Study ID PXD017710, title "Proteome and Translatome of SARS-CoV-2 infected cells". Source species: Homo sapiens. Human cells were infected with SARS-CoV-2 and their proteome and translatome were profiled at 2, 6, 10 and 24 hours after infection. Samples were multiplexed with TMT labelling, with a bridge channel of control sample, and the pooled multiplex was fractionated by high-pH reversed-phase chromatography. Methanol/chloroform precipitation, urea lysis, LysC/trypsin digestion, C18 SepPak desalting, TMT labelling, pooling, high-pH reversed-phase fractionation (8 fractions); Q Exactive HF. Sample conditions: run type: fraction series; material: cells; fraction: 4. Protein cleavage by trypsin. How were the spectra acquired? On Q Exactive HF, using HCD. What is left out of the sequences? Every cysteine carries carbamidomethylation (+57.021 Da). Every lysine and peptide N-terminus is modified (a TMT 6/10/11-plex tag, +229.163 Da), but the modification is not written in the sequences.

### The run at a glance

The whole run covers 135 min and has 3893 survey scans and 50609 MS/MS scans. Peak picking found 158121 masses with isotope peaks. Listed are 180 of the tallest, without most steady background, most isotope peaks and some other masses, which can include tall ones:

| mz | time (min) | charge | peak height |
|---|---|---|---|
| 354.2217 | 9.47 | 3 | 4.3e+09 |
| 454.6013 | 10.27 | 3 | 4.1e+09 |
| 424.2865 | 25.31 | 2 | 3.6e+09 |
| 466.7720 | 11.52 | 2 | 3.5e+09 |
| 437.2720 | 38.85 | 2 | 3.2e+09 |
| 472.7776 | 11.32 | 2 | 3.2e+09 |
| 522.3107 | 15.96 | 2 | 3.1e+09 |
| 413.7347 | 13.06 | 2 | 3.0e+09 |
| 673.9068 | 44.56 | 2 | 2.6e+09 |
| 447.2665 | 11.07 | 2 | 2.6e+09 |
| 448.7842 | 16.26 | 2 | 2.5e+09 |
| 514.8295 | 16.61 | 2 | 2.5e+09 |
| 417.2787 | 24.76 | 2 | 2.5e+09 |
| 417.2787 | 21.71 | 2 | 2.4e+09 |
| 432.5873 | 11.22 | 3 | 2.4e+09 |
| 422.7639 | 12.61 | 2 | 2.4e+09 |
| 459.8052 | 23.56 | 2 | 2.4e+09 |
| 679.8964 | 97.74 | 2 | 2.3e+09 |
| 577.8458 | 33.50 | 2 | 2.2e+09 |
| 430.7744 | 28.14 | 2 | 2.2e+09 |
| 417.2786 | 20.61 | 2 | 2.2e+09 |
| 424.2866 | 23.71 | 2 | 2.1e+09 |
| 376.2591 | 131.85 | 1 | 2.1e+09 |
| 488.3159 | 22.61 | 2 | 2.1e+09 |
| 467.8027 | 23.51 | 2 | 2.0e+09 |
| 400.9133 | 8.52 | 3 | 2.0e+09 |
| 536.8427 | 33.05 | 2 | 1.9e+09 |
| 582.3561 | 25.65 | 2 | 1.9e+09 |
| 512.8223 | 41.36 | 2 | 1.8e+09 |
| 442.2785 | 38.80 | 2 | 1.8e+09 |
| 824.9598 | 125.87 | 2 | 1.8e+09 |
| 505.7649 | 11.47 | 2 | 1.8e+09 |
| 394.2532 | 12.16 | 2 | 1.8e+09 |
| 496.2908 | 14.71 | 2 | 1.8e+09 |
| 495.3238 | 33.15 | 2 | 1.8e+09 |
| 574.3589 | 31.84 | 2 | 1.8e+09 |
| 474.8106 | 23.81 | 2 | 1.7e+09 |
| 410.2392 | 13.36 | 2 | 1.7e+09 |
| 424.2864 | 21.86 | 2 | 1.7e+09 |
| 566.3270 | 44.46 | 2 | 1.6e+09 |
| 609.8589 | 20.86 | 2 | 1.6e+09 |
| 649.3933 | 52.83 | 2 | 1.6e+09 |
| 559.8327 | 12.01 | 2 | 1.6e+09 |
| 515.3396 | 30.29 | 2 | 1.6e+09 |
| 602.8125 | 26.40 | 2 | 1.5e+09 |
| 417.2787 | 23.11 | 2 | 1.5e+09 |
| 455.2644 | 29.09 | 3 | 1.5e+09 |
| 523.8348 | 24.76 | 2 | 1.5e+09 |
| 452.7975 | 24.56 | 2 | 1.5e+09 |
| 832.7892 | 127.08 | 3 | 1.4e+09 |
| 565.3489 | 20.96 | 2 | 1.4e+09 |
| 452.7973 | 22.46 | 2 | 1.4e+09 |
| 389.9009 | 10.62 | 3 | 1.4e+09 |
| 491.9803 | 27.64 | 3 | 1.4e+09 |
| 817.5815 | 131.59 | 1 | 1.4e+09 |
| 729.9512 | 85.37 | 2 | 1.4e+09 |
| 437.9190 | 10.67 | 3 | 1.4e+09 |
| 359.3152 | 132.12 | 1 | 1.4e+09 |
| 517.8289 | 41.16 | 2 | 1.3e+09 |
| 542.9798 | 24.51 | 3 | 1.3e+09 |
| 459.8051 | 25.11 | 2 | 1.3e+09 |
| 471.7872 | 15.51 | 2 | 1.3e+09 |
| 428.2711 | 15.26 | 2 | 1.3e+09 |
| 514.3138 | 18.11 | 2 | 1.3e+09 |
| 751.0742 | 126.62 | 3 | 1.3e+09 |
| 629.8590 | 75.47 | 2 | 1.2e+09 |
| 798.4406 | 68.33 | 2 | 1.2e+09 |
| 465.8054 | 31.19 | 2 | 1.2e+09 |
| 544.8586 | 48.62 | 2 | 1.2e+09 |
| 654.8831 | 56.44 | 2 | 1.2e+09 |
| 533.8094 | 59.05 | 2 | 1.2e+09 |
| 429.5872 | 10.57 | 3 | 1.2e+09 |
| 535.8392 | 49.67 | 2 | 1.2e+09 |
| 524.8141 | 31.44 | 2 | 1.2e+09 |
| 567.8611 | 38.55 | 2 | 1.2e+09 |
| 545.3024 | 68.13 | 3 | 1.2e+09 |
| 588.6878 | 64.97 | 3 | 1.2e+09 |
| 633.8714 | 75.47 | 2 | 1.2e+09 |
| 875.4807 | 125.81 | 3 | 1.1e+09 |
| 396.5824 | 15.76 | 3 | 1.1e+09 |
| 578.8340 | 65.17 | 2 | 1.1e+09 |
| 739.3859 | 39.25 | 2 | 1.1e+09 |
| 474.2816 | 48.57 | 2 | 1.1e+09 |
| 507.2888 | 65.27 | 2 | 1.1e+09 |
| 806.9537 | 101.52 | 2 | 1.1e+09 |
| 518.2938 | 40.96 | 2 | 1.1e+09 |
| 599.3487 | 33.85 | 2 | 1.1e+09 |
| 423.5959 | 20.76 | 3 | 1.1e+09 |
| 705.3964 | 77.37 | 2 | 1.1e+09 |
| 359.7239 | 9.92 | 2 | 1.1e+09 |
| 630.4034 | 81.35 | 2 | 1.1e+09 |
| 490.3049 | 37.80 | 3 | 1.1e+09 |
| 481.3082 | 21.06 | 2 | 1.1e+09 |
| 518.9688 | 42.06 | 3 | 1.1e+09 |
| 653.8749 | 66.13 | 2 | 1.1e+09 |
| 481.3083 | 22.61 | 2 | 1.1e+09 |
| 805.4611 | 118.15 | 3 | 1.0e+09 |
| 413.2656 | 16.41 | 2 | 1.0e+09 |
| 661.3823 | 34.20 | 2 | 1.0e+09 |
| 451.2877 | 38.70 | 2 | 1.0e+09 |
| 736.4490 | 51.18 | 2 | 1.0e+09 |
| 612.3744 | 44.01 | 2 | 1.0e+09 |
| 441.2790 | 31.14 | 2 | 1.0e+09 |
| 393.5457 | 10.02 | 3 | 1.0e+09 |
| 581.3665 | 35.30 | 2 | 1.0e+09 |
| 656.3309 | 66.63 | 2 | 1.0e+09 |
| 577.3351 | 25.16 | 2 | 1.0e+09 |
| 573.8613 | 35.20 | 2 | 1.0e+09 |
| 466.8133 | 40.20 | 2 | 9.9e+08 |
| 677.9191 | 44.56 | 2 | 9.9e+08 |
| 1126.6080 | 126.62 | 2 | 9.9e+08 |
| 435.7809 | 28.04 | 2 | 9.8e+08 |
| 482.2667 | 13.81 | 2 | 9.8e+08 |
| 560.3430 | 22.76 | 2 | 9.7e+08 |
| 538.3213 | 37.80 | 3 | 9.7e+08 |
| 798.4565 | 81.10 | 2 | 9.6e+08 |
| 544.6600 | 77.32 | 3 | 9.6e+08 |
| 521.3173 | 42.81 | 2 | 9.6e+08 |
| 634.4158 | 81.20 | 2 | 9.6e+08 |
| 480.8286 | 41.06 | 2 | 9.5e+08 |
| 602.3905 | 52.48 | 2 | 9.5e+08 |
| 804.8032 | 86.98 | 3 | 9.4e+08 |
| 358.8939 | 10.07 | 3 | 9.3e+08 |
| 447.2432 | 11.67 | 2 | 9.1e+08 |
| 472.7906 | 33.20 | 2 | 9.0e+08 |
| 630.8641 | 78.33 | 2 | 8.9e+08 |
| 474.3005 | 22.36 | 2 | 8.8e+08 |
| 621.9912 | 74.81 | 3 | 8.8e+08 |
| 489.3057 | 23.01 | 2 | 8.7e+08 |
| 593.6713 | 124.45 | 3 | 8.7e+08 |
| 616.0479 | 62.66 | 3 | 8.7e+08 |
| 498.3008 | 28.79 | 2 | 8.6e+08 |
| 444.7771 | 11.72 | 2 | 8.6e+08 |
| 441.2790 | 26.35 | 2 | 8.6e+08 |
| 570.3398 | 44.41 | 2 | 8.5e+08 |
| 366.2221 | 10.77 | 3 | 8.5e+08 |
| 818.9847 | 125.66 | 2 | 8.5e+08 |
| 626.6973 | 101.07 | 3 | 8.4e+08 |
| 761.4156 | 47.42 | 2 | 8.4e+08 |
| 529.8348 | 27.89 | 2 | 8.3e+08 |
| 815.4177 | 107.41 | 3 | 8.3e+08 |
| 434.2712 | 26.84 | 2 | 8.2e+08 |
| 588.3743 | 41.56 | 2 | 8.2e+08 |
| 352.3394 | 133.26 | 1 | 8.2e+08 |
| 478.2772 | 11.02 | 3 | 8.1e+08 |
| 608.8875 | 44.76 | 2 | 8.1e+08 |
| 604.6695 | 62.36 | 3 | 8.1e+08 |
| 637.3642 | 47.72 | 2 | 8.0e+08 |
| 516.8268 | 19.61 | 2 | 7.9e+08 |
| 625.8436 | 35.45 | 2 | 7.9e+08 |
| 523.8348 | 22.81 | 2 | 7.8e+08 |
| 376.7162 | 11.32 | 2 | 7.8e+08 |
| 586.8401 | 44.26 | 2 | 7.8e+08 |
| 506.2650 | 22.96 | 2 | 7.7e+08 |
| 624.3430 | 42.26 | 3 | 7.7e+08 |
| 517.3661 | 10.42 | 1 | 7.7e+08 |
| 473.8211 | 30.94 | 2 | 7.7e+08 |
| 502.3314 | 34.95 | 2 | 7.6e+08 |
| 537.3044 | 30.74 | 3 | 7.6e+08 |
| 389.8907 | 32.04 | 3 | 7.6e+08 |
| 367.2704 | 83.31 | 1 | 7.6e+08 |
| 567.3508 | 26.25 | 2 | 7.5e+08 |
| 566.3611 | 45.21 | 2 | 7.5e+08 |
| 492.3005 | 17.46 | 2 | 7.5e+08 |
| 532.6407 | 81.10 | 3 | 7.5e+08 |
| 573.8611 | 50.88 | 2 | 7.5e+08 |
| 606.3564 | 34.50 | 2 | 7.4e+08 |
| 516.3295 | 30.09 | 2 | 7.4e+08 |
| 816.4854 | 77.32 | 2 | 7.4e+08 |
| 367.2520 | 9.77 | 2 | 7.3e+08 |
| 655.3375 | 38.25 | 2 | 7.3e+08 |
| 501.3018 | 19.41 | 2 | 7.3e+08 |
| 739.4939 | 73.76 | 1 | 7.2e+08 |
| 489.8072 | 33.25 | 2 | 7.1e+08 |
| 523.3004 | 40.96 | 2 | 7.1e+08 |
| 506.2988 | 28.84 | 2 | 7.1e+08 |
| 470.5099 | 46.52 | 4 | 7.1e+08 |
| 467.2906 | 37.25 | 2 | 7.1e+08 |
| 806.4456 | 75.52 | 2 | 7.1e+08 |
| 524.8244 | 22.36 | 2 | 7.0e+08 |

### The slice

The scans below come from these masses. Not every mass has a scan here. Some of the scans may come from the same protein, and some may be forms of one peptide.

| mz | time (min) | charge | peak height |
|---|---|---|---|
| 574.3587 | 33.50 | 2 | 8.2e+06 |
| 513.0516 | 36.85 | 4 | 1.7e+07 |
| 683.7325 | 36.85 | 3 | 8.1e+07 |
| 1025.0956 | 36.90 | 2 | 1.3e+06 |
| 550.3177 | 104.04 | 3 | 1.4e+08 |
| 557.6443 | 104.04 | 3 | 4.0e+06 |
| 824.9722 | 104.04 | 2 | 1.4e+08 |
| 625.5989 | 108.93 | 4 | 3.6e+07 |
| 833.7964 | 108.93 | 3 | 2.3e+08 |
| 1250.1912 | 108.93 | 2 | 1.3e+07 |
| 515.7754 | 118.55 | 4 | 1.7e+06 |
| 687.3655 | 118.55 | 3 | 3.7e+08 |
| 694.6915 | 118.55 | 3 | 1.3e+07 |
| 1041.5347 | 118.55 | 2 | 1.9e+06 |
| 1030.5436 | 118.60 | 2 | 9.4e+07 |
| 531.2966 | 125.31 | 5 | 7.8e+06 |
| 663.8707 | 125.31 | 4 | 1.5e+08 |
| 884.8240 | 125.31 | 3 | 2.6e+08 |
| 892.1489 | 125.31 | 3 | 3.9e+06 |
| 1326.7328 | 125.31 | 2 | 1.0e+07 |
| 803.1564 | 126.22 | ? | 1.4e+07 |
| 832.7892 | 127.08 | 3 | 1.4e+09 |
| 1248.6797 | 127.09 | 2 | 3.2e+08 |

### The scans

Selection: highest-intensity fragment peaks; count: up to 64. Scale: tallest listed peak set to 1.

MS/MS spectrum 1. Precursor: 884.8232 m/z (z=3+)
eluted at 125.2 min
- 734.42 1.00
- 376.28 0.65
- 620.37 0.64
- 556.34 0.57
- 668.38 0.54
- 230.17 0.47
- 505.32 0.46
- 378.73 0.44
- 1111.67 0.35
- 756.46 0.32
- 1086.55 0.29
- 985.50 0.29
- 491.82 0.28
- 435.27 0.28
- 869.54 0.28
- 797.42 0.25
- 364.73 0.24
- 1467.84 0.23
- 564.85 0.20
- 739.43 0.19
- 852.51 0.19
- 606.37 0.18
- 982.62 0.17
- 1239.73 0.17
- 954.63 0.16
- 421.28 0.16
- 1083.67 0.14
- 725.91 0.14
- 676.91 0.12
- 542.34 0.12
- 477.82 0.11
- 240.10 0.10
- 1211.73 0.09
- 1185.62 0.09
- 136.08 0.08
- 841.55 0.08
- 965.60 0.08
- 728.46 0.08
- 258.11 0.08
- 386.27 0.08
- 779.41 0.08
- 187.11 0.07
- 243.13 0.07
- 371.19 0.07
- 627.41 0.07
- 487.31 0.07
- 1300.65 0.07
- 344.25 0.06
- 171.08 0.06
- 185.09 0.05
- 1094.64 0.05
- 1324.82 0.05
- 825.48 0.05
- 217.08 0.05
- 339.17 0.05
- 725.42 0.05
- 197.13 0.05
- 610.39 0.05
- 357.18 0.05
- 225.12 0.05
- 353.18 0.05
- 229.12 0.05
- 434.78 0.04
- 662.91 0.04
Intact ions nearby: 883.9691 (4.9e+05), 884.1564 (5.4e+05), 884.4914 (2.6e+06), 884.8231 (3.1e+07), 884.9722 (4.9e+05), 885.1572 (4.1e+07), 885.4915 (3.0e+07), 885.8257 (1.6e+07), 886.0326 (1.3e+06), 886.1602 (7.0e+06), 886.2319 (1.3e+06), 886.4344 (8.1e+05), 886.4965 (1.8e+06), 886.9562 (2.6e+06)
Sequence: RIQEIIEQLDVTTSEYEK
P(correct): 0.99
Alternative assignments: none in contention
Interpreted peaks: 136.08 = immonium Y; 217.08 = internal SE; 225.12 = internal EI-H2O; 229.12 = internal LD; 230.17 = cleaved tag; 240.10 = internal QE-H2O; 243.13 = internal EI; 258.11 = internal QE; 353.18 = internal IQE-H2O; 357.18 = internal QLD; 371.19 = internal IQE; 376.28 = y1; 378.73 = b4 2+; 386.27 = b1; 435.27 = b5 2+; 487.31 = y2-H2O; 491.82 = b6 2+; 505.32 = y2; 556.34 = b7 2+; 610.39 = b3-NH3; 620.37 = b8 2+; 627.41 = b3; 668.38 = y3; 676.91 = b9 2+; 725.42 = b10-H2O 2+; 725.91 = b10-NH3 2+; 728.46 = a4; 734.42 = b10 2+; 739.43 = b4-NH3; 756.46 = b4; 779.41 = y4-H2O; 797.42 = y4; 825.48 = b12-H2O 2+; 841.55 = a5; 852.51 = b5-NH3; 869.54 = b5; 954.63 = a6; 965.60 = b6-NH3; 982.62 = b6; 985.50 = y6; 1083.67 = a7; 1086.55 = y7; 1094.64 = b7-NH3; 1111.67 = b7; 1185.62 = y8; 1211.73 = a8; 1239.73 = b8; 1300.65 = y9; 1467.84 = b10

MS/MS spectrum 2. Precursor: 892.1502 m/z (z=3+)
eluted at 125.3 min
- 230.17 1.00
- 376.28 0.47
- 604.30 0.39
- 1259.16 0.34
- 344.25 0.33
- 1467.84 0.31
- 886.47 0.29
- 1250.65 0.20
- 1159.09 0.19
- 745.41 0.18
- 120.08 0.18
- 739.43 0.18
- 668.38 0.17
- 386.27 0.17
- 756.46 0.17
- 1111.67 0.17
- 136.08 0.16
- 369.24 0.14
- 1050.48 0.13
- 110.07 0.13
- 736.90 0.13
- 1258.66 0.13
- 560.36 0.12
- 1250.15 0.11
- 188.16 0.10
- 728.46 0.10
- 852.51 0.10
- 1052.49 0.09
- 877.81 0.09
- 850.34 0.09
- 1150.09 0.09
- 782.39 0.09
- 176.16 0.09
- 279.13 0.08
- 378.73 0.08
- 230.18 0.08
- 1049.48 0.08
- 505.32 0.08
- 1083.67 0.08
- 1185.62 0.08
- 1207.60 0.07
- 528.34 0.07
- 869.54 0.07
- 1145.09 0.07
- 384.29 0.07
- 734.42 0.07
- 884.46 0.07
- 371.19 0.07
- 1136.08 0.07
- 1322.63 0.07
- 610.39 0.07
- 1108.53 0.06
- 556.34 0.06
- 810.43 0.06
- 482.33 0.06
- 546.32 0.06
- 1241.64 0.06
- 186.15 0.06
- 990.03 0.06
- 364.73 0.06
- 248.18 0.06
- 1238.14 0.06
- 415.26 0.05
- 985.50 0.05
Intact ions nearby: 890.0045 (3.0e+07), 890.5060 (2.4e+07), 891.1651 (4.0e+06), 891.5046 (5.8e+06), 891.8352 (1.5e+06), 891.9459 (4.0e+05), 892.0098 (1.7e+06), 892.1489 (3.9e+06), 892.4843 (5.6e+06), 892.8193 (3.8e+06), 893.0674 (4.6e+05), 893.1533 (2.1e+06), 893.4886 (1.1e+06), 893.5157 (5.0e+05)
Sequence: no reliable match

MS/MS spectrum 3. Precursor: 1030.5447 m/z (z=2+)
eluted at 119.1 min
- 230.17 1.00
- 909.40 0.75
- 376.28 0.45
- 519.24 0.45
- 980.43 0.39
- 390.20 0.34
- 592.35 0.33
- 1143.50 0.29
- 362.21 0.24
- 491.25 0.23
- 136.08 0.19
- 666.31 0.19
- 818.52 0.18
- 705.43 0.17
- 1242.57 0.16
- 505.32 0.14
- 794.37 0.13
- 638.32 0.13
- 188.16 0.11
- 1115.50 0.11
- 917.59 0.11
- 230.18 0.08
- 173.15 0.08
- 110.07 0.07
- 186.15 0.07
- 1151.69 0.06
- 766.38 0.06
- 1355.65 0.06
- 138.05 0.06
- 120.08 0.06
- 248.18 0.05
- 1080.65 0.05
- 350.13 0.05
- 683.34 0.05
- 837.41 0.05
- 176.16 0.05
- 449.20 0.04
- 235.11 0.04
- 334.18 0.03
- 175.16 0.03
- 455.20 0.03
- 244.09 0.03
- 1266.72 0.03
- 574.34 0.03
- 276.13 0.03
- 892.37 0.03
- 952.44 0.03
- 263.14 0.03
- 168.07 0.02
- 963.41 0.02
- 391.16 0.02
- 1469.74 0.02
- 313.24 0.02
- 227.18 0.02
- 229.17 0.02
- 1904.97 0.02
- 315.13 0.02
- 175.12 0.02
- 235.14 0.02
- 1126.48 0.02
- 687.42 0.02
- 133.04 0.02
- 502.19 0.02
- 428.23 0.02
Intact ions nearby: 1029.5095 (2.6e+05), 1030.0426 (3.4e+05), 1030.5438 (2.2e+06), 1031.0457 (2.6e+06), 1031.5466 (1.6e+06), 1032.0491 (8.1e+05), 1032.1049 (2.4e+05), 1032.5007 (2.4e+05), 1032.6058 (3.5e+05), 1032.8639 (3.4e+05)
Sequence: CEFQDAYVLLSEK
P(correct): 0.99
Alternative assignments: none in contention
Interpreted peaks: 120.08 = immonium F; 133.04 = immonium C(cam); 136.08 = immonium Y; 227.18 = internal LL; 230.17 = cleaved tag; 235.11 = internal AY; 235.14 = internal YV-CO; 244.09 = internal QD; 263.14 = internal YV; 276.13 = internal FQ; 315.13 = internal QDA; 334.18 = internal AYV; 350.13 = internal DAY; 362.21 = a1; 376.28 = y1; 390.20 = b1; 391.16 = internal FQD; 449.20 = internal DAYV; 491.25 = a2; 505.32 = y2; 519.24 = b2; 574.34 = y3-H2O; 592.35 = y3; 638.32 = a3; 666.31 = b3; 687.42 = y4-H2O; 705.43 = y4; 766.38 = a4; 794.37 = b4; 818.52 = y5; 892.37 = b5-NH3; 909.40 = b5; 917.59 = y6; 952.44 = a6; 963.41 = b6-NH3; 980.43 = b6; 1080.65 = y7; 1115.50 = a7; 1126.48 = b7-NH3; 1143.50 = b7; 1151.69 = y8; 1242.57 = b8; 1266.72 = y9; 1355.65 = b9

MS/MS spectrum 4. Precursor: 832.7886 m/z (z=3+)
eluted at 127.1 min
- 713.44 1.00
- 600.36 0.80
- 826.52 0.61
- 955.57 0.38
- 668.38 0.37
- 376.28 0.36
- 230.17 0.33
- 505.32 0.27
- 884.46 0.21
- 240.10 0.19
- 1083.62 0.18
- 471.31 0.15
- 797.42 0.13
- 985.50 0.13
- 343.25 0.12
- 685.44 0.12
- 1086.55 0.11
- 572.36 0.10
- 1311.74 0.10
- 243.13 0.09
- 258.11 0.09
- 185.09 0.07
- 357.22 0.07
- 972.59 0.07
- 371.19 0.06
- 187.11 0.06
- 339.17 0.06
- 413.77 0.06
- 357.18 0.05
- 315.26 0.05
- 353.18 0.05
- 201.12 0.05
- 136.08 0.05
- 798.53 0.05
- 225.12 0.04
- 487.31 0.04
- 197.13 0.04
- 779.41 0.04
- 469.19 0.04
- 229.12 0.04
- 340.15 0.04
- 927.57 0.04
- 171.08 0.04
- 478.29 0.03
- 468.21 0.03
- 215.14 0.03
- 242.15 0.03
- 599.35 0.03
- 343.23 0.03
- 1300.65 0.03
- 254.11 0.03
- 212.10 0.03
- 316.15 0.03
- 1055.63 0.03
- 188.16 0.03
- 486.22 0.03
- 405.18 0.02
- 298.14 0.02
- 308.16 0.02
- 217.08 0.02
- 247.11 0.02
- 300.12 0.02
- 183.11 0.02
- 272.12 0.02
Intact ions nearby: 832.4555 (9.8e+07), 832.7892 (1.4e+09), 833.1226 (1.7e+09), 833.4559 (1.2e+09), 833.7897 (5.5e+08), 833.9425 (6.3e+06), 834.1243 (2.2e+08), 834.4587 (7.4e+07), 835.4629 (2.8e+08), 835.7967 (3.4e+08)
Against scan 1, the neutral mass is about 156.10 Da lighter. The peaks in common include scan 1's y1, y2, y3, y4, y6, y7 and y9. Shifted by that mass: scan 1's b3 to 471.31 (b2 here), b4 to 600.36 (b3 here), b5 to 713.44 (b4 here), b6 to 826.52 (b5 here), b7 to 955.57 (b6 here).
Sequence: IQEIIEQLDVTTSEYEK
P(correct): 0.99
Alternative assignments: none in contention
Interpreted peaks: 136.08 = immonium Y; 183.11 = internal VT-H2O; 201.12 = internal VT; 215.14 = internal EI-CO; 217.08 = internal SE; 225.12 = internal EI-H2O; 229.12 = internal LD; 230.17 = cleaved tag; 240.10 = internal QE-H2O; 242.15 = internal QL; 243.13 = internal EI; 258.11 = internal QE; 298.14 = internal DVT-H2O; 315.26 = a1; 316.15 = internal DVT; 343.25 = b1; 353.18 = internal QEI-H2O; 357.18 = internal QLD; 371.19 = internal QEI; 376.28 = y1; 471.31 = b2; 486.22 = internal EQLD; 487.31 = y2-H2O; 505.32 = y2; 572.36 = a3; 600.36 = b3; 668.38 = y3; 685.44 = a4; 713.44 = b4; 779.41 = y4-H2O; 797.42 = y4; 798.53 = a5; 826.52 = b5; 884.46 = y5; 927.57 = a6; 955.57 = b6; 985.50 = y6; 1055.63 = a7; 1083.62 = b7; 1086.55 = y7; 1300.65 = y9; 1311.74 = b9

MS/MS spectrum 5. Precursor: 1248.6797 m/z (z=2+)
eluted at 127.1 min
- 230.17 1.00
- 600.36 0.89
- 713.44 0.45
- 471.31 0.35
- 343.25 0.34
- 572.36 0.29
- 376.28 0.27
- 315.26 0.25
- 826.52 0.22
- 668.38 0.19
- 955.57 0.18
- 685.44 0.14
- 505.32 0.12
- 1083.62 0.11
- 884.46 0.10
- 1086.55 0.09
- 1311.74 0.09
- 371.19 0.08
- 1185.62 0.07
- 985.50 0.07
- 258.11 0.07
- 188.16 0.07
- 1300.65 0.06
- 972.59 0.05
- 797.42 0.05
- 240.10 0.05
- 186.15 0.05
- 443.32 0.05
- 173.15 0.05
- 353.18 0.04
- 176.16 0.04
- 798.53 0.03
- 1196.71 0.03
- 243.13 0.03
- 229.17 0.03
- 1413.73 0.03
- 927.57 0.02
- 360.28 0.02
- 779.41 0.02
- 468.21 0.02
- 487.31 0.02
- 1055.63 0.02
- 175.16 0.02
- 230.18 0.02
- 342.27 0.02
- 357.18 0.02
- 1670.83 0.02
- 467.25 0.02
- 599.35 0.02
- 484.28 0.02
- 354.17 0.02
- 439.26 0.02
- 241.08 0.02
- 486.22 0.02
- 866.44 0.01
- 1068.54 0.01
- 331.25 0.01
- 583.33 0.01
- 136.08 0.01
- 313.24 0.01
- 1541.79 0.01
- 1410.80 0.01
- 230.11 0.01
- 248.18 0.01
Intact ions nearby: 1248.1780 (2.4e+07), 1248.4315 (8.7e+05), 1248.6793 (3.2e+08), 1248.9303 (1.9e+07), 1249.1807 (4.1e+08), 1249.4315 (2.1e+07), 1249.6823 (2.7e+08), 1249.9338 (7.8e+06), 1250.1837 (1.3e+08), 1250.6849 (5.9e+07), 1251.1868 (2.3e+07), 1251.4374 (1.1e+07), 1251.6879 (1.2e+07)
The same neutral mass as scan 4, at another charge and at about the same time. The peaks in common include that scan's y1, y2, y3, y4, y5, y6, y7 and y9.
Sequence: IQEIIEQLDVTTSEYEK
P(correct): 0.99
Alternative assignments: none in contention
Interpreted peaks: 136.08 = immonium Y; 230.11 = internal QE-CO; 230.17 = cleaved tag; 240.10 = internal QE-H2O; 243.13 = internal EI; 258.11 = internal QE; 315.26 = a1; 343.25 = b1; 353.18 = internal QEI-H2O; 357.18 = internal QLD; 371.19 = internal QEI; 376.28 = y1; 443.32 = a2; 471.31 = b2; 484.28 = internal QEII; 486.22 = internal EQLD; 487.31 = y2-H2O; 505.32 = y2; 572.36 = a3; 583.33 = b3-NH3; 600.36 = b3; 668.38 = y3; 685.44 = a4; 713.44 = b4; 779.41 = y4-H2O; 797.42 = y4; 798.53 = a5; 826.52 = b5; 866.44 = y5-H2O; 884.46 = y5; 927.57 = a6; 955.57 = b6; 985.50 = y6; 1055.63 = a7; 1068.54 = y7-H2O; 1083.62 = b7; 1086.55 = y7; 1185.62 = y8; 1196.71 = b8; 1300.65 = y9; 1311.74 = b9; 1410.80 = b10; 1413.73 = y10; 1541.79 = y11; 1670.83 = y12

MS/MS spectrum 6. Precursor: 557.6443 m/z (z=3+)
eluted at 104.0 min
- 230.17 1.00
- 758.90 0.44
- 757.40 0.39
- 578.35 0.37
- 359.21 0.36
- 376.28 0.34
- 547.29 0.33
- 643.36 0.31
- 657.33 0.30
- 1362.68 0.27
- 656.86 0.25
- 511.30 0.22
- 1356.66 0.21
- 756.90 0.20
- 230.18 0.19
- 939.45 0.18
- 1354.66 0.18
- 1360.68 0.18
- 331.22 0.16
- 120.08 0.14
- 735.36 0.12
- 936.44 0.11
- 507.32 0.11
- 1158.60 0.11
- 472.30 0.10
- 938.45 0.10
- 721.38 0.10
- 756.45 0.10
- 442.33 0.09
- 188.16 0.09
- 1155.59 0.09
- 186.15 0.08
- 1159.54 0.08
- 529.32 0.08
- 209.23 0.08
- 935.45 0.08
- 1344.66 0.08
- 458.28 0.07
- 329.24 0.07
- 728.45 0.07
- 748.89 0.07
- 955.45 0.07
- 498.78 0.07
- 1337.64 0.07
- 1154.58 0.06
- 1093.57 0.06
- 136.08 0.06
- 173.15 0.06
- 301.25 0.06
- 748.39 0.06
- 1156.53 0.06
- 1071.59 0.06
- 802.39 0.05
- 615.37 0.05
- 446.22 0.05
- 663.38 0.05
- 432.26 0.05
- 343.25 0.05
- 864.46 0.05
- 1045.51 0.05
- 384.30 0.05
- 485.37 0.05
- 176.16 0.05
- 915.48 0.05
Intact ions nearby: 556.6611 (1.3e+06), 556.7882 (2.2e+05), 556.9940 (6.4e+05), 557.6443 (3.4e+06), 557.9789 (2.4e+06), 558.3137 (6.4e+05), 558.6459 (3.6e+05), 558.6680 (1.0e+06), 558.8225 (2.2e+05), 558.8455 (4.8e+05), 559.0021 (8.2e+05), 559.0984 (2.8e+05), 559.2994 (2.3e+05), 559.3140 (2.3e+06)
Sequence: EIGNIISDAMK with a sodium ion in place of a proton (+21.982 Da); the site is not settled
P(correct): 0.90
Alternative assignments: none in contention
Interpreted peaks: 230.17 = cleaved tag; 331.22 = a1; 359.21 = b1; 376.28 = y1; 472.30 = b2; 507.32 = y2; 529.32 = b3; 578.35 = y3; 615.37 = a4; 643.36 = b4; 656.86 = y10 2+; 728.45 = a5; 756.45 = b5; 802.39 = y5; 915.48 = y6; 1093.57 = b8

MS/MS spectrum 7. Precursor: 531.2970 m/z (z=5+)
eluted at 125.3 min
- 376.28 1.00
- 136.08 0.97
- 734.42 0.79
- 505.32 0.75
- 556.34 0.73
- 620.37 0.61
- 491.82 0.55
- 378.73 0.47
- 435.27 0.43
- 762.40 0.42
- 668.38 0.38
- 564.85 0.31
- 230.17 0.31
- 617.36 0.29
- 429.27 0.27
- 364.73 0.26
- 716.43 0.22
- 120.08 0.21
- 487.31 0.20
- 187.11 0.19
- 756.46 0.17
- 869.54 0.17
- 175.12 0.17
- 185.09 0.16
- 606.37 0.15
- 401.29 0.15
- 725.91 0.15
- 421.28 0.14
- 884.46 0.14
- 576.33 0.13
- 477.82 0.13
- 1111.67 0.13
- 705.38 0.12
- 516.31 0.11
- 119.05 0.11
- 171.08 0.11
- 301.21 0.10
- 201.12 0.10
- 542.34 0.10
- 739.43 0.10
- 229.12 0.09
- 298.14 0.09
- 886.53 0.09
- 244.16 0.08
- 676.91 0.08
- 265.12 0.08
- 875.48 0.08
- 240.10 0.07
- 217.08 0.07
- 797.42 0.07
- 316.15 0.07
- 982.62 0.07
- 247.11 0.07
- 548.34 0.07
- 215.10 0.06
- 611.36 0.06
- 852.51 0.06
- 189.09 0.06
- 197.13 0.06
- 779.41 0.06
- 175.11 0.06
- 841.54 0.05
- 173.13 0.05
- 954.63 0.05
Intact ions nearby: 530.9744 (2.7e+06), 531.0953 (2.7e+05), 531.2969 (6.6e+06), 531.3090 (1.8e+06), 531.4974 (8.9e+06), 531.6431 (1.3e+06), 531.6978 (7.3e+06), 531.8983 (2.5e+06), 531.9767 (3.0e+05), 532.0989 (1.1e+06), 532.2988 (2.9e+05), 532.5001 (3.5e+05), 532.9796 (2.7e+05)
Same neutral mass as scan 1, at another charge and at about the same time. Shared peaks include that scan's b7 2+, b8 2+, b9 2+, b10 2+, y1, y2, y3 and y4.
Sequence: RIQEIIEQLDVTTSEYEK
P(correct): 0.99
Alternative assignments: none in contention
Interpreted peaks: 136.08 = immonium Y; 171.08 = internal TS-H2O; 173.13 = internal VT-CO; 187.11 = internal DV-CO; 189.09 = internal TS; 201.12 = internal VT; 215.10 = internal DV; 217.08 = internal SE; 229.12 = internal LD; 230.17 = cleaved tag; 244.16 = y2-H2O 2+; 298.14 = internal DVT-H2O; 316.15 = internal DVT; 376.28 = y1; 378.73 = b4 2+; 435.27 = b5 2+; 487.31 = y2-H2O; 491.82 = b6 2+; 505.32 = y2; 556.34 = b7 2+; 611.36 = b8-H2O 2+; 620.37 = b8 2+; 668.38 = y3; 676.91 = b9 2+; 725.91 = b10-NH3 2+; 734.42 = b10 2+; 739.43 = b4-NH3; 756.46 = b4; 762.40 = y11-H2O 2+; 779.41 = y4-H2O; 797.42 = y4; 841.54 = a5; 852.51 = b5-NH3; 869.54 = b5; 884.46 = y5; 954.63 = a6; 982.62 = b6; 1111.67 = b7

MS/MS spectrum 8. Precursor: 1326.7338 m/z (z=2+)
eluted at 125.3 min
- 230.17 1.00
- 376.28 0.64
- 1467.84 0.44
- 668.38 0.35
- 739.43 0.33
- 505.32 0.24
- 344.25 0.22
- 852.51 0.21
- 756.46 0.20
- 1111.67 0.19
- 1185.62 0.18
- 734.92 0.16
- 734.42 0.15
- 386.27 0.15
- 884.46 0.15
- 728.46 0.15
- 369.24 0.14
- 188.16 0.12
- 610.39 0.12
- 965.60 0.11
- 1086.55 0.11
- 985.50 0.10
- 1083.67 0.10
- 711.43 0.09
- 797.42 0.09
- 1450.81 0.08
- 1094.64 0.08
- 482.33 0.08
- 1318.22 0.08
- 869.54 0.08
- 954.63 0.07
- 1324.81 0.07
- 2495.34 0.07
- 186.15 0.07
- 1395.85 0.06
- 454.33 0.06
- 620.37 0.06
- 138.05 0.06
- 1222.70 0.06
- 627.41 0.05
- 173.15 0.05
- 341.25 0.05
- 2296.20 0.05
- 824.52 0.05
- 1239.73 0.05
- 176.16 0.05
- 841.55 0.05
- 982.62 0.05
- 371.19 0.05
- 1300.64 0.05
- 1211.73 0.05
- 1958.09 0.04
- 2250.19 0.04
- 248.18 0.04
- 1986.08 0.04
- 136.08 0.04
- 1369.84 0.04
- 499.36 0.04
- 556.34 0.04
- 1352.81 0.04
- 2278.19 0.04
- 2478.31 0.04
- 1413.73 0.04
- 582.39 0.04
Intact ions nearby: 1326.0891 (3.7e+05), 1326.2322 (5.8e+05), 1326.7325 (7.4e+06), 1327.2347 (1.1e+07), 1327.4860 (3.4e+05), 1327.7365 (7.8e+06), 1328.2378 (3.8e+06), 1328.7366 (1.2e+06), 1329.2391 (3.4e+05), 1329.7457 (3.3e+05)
Same neutral mass as scan 7, in a different charge state and at about the same time. Shared peaks include scan 7's b6, b7, b10 2+, y1, y2, y3, y4 and y5.
Sequence: RIQEIIEQLDVTTSEYEK
P(correct): 0.99
Alternative assignments: none in contention
Interpreted peaks: 136.08 = immonium Y; 230.17 = cleaved tag; 371.19 = internal IQE; 376.28 = y1; 386.27 = b1; 482.33 = b2-NH3; 499.36 = b2; 505.32 = y2; 610.39 = b3-NH3; 627.41 = b3; 668.38 = y3; 728.46 = a4; 734.42 = b10 2+; 734.92 = b10 2+ isotope; 739.43 = b4-NH3; 756.46 = b4; 797.42 = y4; 841.55 = a5; 852.51 = b5-NH3; 869.54 = b5; 884.46 = y5; 954.63 = a6; 965.60 = b6-NH3; 982.62 = b6; 985.50 = y6; 1083.67 = a7; 1086.55 = y7; 1094.64 = b7-NH3; 1111.67 = b7; 1185.62 = y8; 1211.73 = a8; 1222.70 = b8-NH3; 1239.73 = b8; 1300.64 = y9; 1318.22 = precursor-NH3 2+; 1324.81 = a9; 1352.81 = b9; 1413.73 = y10; 1450.81 = b10-NH3; 1467.84 = b10

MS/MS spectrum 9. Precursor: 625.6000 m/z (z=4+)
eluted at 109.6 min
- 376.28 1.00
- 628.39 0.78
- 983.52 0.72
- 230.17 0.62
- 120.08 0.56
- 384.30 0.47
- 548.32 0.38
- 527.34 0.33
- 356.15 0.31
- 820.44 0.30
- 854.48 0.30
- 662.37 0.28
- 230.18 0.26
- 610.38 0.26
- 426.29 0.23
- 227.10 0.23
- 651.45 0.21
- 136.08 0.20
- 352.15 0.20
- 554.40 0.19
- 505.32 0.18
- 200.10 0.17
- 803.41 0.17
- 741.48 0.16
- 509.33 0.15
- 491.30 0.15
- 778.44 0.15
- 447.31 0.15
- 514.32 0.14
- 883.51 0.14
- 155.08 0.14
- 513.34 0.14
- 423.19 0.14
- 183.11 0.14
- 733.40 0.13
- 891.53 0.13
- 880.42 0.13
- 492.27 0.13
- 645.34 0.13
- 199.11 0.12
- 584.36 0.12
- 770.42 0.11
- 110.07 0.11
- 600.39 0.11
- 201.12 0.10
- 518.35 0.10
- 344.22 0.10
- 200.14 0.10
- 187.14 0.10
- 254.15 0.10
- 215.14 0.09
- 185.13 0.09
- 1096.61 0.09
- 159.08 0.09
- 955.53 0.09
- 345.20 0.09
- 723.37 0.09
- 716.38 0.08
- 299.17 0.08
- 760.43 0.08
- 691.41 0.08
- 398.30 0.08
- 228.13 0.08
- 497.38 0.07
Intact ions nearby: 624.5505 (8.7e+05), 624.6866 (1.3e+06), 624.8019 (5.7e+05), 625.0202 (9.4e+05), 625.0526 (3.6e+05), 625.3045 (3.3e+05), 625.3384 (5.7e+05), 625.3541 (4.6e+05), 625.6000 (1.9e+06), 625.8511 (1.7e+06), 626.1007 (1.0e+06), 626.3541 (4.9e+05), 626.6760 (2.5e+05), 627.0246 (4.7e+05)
Sequence: PVTTPEEIAQVATISANGDK
P(correct): 0.99
Alternative assignments: none in contention
Interpreted peaks: 159.08 = internal SA; 183.11 = internal VT-H2O; 185.13 = internal IA; 187.14 = internal TI-CO; 199.11 = internal TP; 200.10 = internal AQ; 200.14 = internal QV-CO; 201.12 = internal VT; 215.14 = internal TI; 227.10 = internal PE; 228.13 = internal QV; 230.17 = cleaved tag; 299.17 = internal AQV; 356.15 = internal PEE; 376.28 = y1; 398.30 = a2; 426.29 = b2; 491.30 = y2; 509.33 = b3-H2O; 527.34 = b3; 548.32 = y3; 600.39 = a4; 610.38 = b4-H2O; 628.39 = b4; 645.34 = y4-NH3; 662.37 = y4; 716.38 = y5-NH3; 733.40 = y5; 803.41 = y6-NH3; 820.44 = y6; 854.48 = b6; 955.53 = a7; 983.52 = b7; 1096.61 = b8

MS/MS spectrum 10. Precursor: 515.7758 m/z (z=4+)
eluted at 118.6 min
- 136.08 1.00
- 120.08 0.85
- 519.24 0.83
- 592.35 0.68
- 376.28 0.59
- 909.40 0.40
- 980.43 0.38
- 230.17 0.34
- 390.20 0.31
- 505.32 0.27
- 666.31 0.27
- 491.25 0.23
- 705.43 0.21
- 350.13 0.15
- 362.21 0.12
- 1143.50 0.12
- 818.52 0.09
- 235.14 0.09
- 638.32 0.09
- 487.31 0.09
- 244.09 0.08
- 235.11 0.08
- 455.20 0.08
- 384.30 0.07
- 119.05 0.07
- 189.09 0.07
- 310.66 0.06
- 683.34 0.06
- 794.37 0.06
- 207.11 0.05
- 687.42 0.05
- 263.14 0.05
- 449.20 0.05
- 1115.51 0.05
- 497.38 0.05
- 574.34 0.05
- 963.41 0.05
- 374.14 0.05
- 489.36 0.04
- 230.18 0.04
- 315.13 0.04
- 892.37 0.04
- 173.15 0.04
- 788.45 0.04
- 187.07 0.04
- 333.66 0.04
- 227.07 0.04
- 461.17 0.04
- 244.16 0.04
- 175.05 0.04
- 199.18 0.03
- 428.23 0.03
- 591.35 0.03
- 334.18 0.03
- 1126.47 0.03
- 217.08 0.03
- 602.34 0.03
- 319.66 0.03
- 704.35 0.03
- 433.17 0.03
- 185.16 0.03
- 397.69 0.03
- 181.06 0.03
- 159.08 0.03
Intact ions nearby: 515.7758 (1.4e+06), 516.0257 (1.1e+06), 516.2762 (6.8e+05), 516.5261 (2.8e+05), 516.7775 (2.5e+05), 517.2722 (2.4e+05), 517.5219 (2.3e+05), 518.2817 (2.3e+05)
Same neutral mass as scan 3, at another charge and at about the same time. The peaks in common include that scan's b5, b6, b7, y1, y2, y3, y4 and y5.
Sequence: CEFQDAYVLLSEK
P(correct): 0.99
Alternative assignments: none in contention
Interpreted peaks: 120.08 = immonium F; 136.08 = immonium Y; 159.08 = internal DA-CO; 187.07 = internal DA; 189.09 = internal SE-CO; 207.11 = internal AY-CO; 217.08 = internal SE; 230.17 = cleaved tag; 235.11 = internal AY; 235.14 = internal YV-CO; 244.09 = internal QD; 244.16 = y2-H2O 2+; 263.14 = internal YV; 315.13 = internal QDA; 334.18 = internal AYV; 350.13 = internal DAY; 362.21 = a1; 376.28 = y1; 390.20 = b1; 449.20 = internal DAYV; 487.31 = y2-H2O; 491.25 = a2; 505.32 = y2; 519.24 = b2; 574.34 = y3-H2O; 592.35 = y3; 638.32 = a3; 666.31 = b3; 687.42 = y4-H2O; 705.43 = y4; 794.37 = b4; 818.52 = y5; 892.37 = b5-NH3; 909.40 = b5; 963.41 = b6-NH3; 980.43 = b6; 1115.51 = a7; 1126.47 = b7-NH3; 1143.50 = b7

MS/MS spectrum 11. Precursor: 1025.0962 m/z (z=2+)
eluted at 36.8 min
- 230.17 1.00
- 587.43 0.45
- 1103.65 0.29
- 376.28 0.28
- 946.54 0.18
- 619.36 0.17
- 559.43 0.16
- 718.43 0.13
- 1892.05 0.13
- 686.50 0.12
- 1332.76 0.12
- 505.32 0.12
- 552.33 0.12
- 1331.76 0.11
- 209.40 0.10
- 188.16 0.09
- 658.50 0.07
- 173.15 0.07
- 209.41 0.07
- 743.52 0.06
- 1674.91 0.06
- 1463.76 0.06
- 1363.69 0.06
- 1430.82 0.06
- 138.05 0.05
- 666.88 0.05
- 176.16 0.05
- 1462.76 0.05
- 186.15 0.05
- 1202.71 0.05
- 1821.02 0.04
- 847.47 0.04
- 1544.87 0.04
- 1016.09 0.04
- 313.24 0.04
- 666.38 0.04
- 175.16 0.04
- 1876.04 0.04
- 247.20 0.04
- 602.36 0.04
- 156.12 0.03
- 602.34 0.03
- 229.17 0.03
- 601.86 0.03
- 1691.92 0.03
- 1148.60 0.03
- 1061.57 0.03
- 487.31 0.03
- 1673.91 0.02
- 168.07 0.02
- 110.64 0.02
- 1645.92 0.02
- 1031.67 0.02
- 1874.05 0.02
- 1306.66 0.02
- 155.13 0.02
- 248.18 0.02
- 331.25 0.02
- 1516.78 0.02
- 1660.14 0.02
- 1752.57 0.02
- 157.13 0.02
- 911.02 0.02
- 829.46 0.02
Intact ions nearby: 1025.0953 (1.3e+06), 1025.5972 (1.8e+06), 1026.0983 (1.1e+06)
Sequence: KVGGTSDVEVNEK
P(correct): 0.99
Alternative assignments: none in contention
Interpreted peaks: 230.17 = cleaved tag; 376.28 = y1; 487.31 = y2-H2O; 505.32 = y2; 552.33 = b7 2+; 559.43 = a1; 587.43 = b1; 601.86 = b8 2+; 602.34 = y3-NH3; 602.36 = b8 2+ isotope; 619.36 = y3; 658.50 = a2; 666.38 = b9 2+; 666.88 = b9 2+ isotope; 686.50 = b2; 718.43 = y4; 743.52 = b3; 829.46 = y5-H2O; 847.47 = y5; 946.54 = y6; 1016.09 = precursor-H2O 2+; 1061.57 = y7; 1103.65 = b7; 1148.60 = y8; 1202.71 = b8; 1306.66 = y10; 1331.76 = b9; 1332.76 = b9 isotope; 1363.69 = y11; 1430.82 = b10; 1462.76 = y12; 1463.76 = y12 isotope; 1544.87 = b11; 1645.92 = a12; 1673.91 = b12

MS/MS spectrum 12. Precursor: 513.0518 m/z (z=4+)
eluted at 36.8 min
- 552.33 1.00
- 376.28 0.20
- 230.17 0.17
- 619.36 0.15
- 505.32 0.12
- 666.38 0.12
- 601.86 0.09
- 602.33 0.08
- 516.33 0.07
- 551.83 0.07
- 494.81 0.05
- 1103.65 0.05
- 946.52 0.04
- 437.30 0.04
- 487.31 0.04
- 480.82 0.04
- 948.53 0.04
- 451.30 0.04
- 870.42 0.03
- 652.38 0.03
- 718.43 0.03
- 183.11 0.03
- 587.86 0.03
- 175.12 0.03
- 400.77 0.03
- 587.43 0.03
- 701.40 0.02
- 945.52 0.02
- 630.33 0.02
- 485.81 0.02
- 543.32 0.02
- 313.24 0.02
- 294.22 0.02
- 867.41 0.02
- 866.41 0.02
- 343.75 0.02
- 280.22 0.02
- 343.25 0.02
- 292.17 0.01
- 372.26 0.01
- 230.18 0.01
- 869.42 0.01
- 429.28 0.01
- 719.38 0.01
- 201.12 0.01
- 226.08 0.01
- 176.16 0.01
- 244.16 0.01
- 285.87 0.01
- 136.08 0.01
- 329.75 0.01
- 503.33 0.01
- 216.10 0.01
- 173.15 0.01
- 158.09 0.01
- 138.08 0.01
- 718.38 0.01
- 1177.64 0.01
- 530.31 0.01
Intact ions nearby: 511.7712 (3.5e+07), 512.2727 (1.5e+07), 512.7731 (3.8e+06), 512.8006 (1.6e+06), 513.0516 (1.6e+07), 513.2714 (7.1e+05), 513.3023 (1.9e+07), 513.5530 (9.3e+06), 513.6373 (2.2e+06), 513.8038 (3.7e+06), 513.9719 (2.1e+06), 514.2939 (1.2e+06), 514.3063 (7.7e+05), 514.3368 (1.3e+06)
The same neutral mass as scan 11, at another charge and at about the same time. Shared peaks include scan 11's b7, b7 2+, b8 2+, b9 2+, y1, y2, y3 and y4.
Sequence: KVGGTSDVEVNEK
P(correct): 0.99
Alternative assignments: none in contention
Interpreted peaks: 216.10 = internal GGT; 230.17 = cleaved tag; 244.16 = y2-H2O 2+; 294.22 = b1 2+; 343.75 = b2 2+; 372.26 = b3 2+; 376.28 = y1; 400.77 = b4 2+; 451.30 = b5 2+; 485.81 = b6-H2O 2+; 487.31 = y2-H2O; 494.81 = b6 2+; 505.32 = y2; 543.32 = b7-H2O 2+; 552.33 = b7 2+; 587.43 = b1; 601.86 = b8 2+; 602.33 = y3-NH3; 619.36 = y3; 666.38 = b9 2+; 701.40 = y4-NH3; 718.43 = y4; 1103.65 = b7

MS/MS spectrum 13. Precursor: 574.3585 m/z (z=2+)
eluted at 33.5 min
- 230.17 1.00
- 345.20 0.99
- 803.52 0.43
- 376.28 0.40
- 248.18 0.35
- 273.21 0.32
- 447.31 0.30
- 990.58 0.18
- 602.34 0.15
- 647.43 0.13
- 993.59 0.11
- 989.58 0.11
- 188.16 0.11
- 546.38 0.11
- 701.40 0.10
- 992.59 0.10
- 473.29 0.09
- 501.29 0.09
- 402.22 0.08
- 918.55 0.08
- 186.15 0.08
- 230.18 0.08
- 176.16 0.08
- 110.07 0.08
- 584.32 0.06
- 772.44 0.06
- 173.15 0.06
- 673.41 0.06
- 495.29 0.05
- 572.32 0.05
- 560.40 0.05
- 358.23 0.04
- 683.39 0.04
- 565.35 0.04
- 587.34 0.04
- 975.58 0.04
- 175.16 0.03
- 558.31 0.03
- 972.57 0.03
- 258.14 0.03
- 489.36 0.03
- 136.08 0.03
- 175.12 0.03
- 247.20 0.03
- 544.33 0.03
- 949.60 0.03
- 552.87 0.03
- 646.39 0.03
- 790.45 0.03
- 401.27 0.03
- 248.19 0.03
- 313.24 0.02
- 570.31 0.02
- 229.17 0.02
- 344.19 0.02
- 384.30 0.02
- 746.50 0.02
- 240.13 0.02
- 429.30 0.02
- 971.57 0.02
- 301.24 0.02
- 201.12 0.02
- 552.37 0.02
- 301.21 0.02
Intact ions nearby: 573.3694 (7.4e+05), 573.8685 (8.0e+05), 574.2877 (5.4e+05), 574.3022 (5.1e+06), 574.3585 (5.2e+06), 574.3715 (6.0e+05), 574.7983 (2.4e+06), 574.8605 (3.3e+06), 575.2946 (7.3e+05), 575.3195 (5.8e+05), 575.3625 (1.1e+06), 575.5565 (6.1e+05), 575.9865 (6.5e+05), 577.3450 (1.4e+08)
Sequence: DGVTVAK
P(correct): 0.99
Alternative assignments: none in contention
Interpreted peaks: 201.12 = internal VT; 230.17 = cleaved tag; 240.13 = internal GVT-H2O; 258.14 = internal GVT; 345.20 = b1; 376.28 = y1; 402.22 = b2; 429.30 = y2-H2O; 447.31 = y2; 473.29 = a3; 501.29 = b3; 546.38 = y3; 565.35 = precursor-H2O 2+; 584.32 = b4-H2O; 602.34 = b4; 647.43 = y4; 673.41 = a5; 683.39 = b5-H2O; 701.40 = b5; 746.50 = y5; 772.44 = b6; 803.52 = y6

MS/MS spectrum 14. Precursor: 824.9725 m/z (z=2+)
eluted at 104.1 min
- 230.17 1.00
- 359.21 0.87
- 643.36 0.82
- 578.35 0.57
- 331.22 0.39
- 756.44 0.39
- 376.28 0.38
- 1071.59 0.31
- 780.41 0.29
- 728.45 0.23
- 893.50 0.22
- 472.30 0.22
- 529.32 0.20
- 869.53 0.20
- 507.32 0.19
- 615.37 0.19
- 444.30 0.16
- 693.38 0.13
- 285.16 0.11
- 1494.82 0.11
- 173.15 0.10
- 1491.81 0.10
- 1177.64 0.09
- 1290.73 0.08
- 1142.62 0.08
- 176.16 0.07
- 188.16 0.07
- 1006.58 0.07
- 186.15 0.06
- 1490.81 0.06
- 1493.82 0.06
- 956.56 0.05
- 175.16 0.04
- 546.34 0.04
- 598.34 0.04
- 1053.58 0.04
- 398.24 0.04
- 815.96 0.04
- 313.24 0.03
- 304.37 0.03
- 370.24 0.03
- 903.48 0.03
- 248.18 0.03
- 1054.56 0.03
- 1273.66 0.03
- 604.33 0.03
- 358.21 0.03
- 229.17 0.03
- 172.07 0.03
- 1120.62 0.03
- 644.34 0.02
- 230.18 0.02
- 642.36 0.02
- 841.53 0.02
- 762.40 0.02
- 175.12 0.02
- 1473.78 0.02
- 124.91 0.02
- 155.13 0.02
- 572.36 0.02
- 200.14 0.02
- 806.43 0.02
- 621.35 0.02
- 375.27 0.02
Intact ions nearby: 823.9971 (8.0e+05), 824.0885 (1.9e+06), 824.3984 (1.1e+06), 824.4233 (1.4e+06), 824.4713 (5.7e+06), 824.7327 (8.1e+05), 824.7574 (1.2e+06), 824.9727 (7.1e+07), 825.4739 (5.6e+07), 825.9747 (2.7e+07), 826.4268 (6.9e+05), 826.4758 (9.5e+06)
Against scan 6, this peptide measures about 21.98 Da lighter. The peaks in common include scan 6's b1, b2, b3, b4, b5, y1, y2 and y3. Shifted by that mass: that scan's b8 to 1071.59, y5 to 780.41, y6 to 893.50.
Sequence: EIGNIISDAMK
P(correct): 0.99
Alternative assignments: none in contention
Interpreted peaks: 172.07 = internal GN; 230.17 = cleaved tag; 285.16 = internal IGN; 331.22 = a1; 359.21 = b1; 376.28 = y1; 398.24 = internal IGNI; 444.30 = a2; 472.30 = b2; 507.32 = y2; 529.32 = b3; 578.35 = y3; 615.37 = a4; 643.36 = b4; 693.38 = y4; 728.45 = a5; 756.44 = b5; 762.40 = y5-H2O; 780.41 = y5; 815.96 = precursor-H2O 2+; 841.53 = a6; 869.53 = b6; 893.50 = y6; 956.56 = b7; 1006.58 = y7; 1053.58 = b8-H2O; 1054.56 = b8-NH3; 1071.59 = b8; 1120.62 = y8; 1142.62 = b9; 1177.64 = y9; 1273.66 = b10; 1290.73 = y10

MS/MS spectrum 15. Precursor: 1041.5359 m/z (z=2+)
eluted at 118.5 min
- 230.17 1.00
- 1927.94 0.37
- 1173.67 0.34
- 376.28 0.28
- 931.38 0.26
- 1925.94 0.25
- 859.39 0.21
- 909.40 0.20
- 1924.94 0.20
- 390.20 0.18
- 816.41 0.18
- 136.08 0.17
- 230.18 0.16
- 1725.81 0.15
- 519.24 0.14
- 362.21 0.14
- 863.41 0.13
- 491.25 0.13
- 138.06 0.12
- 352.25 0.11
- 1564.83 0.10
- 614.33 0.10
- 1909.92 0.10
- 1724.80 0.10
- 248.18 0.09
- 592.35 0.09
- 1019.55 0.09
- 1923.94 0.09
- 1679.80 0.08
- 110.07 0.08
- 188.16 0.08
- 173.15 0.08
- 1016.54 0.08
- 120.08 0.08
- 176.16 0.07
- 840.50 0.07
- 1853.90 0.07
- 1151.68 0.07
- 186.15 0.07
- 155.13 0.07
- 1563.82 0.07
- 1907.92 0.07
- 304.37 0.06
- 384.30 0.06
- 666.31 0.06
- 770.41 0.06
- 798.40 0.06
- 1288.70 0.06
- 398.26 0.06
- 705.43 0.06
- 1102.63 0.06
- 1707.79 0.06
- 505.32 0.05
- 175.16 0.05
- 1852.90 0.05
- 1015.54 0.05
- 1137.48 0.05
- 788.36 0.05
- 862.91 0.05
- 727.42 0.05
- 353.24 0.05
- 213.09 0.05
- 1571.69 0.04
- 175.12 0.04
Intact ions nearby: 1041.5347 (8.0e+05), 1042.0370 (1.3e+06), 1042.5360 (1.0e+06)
Relative to scan 3, this peptide measures about 21.98 Da heavier. The peaks in common include that scan's b1, b2, b3, b5 and y1. Moved by the same mass: scan 3's y3 to 614.33, y4 to 727.42, y5 to 840.50, y7 to 1102.63, y8 to 1173.67.
Sequence: CEFQDAYVLLSEK plus a sodium ion in place of a proton (+21.982 Da), site not determined
P(correct): 0.90
Alternative assignments: none in contention
Interpreted peaks: 120.08 = immonium F; 136.08 = immonium Y; 230.17 = cleaved tag; 362.21 = a1; 376.28 = y1; 390.20 = b1; 491.25 = a2; 519.24 = b2; 614.33 = y3; 666.31 = b3; 727.42 = y4; 840.50 = y5; 909.40 = b5; 1102.63 = y7; 1173.67 = y8; 1288.70 = y9; 1563.82 = y11; 1564.83 = y11 isotope

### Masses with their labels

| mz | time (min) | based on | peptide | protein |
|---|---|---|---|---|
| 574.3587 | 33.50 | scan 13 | DGVTVAK | HSPD1 |
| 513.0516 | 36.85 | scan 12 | KVGGTSDVEVNEK | HSPD1 |
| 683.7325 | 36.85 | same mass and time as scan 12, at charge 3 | KVGGTSDVEVNEK | HSPD1 |
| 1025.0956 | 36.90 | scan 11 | KVGGTSDVEVNEK | HSPD1 |
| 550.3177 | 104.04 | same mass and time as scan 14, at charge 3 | EIGNIISDAMK | HSPD1 |
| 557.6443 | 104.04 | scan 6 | EIGNIISDAMK plus a sodium ion in place of a proton (+21.982 Da), site not determined | HSPD1 |
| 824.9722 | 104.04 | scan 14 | EIGNIISDAMK | HSPD1 |
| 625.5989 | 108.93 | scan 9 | PVTTPEEIAQVATISANGDK | HSPD1 |
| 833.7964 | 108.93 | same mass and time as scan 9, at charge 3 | PVTTPEEIAQVATISANGDK | HSPD1 |
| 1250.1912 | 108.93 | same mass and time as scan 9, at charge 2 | PVTTPEEIAQVATISANGDK | HSPD1 |
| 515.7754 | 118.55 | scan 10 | CEFQDAYVLLSEK | HSPD1 |
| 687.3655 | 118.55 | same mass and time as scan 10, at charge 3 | CEFQDAYVLLSEK | HSPD1 |
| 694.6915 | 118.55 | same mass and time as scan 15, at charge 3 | CEFQDAYVLLSEK + a sodium ion in place of a proton (+21.982 Da) (site open) | HSPD1 |
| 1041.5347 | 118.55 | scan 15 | CEFQDAYVLLSEK plus a sodium ion in place of a proton (+21.982 Da), site not determined | HSPD1 |
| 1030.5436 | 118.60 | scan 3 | CEFQDAYVLLSEK | HSPD1 |
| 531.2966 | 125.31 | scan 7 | RIQEIIEQLDVTTSEYEK | HSPD1 |
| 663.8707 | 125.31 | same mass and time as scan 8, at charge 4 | RIQEIIEQLDVTTSEYEK | HSPD1 |
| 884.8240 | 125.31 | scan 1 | RIQEIIEQLDVTTSEYEK | HSPD1 |
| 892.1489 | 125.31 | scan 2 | no label | - |
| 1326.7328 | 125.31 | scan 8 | RIQEIIEQLDVTTSEYEK | HSPD1 |
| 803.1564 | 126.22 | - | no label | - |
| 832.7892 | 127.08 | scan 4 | IQEIIEQLDVTTSEYEK | HSPD1 |
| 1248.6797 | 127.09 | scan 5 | IQEIIEQLDVTTSEYEK | HSPD1 |

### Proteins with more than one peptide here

- Scans 1, 3, 4, 5, 6, 7, 8, 9, 10, 11, 12, 13, 14 and 15: 7 peptides of 60 kDa heat shock protein, mitochondrial (HSPD1, P10809). These scans cover residues 76-82, 161-191, 237-249, 370-387 and 405-417 of its 573 residues.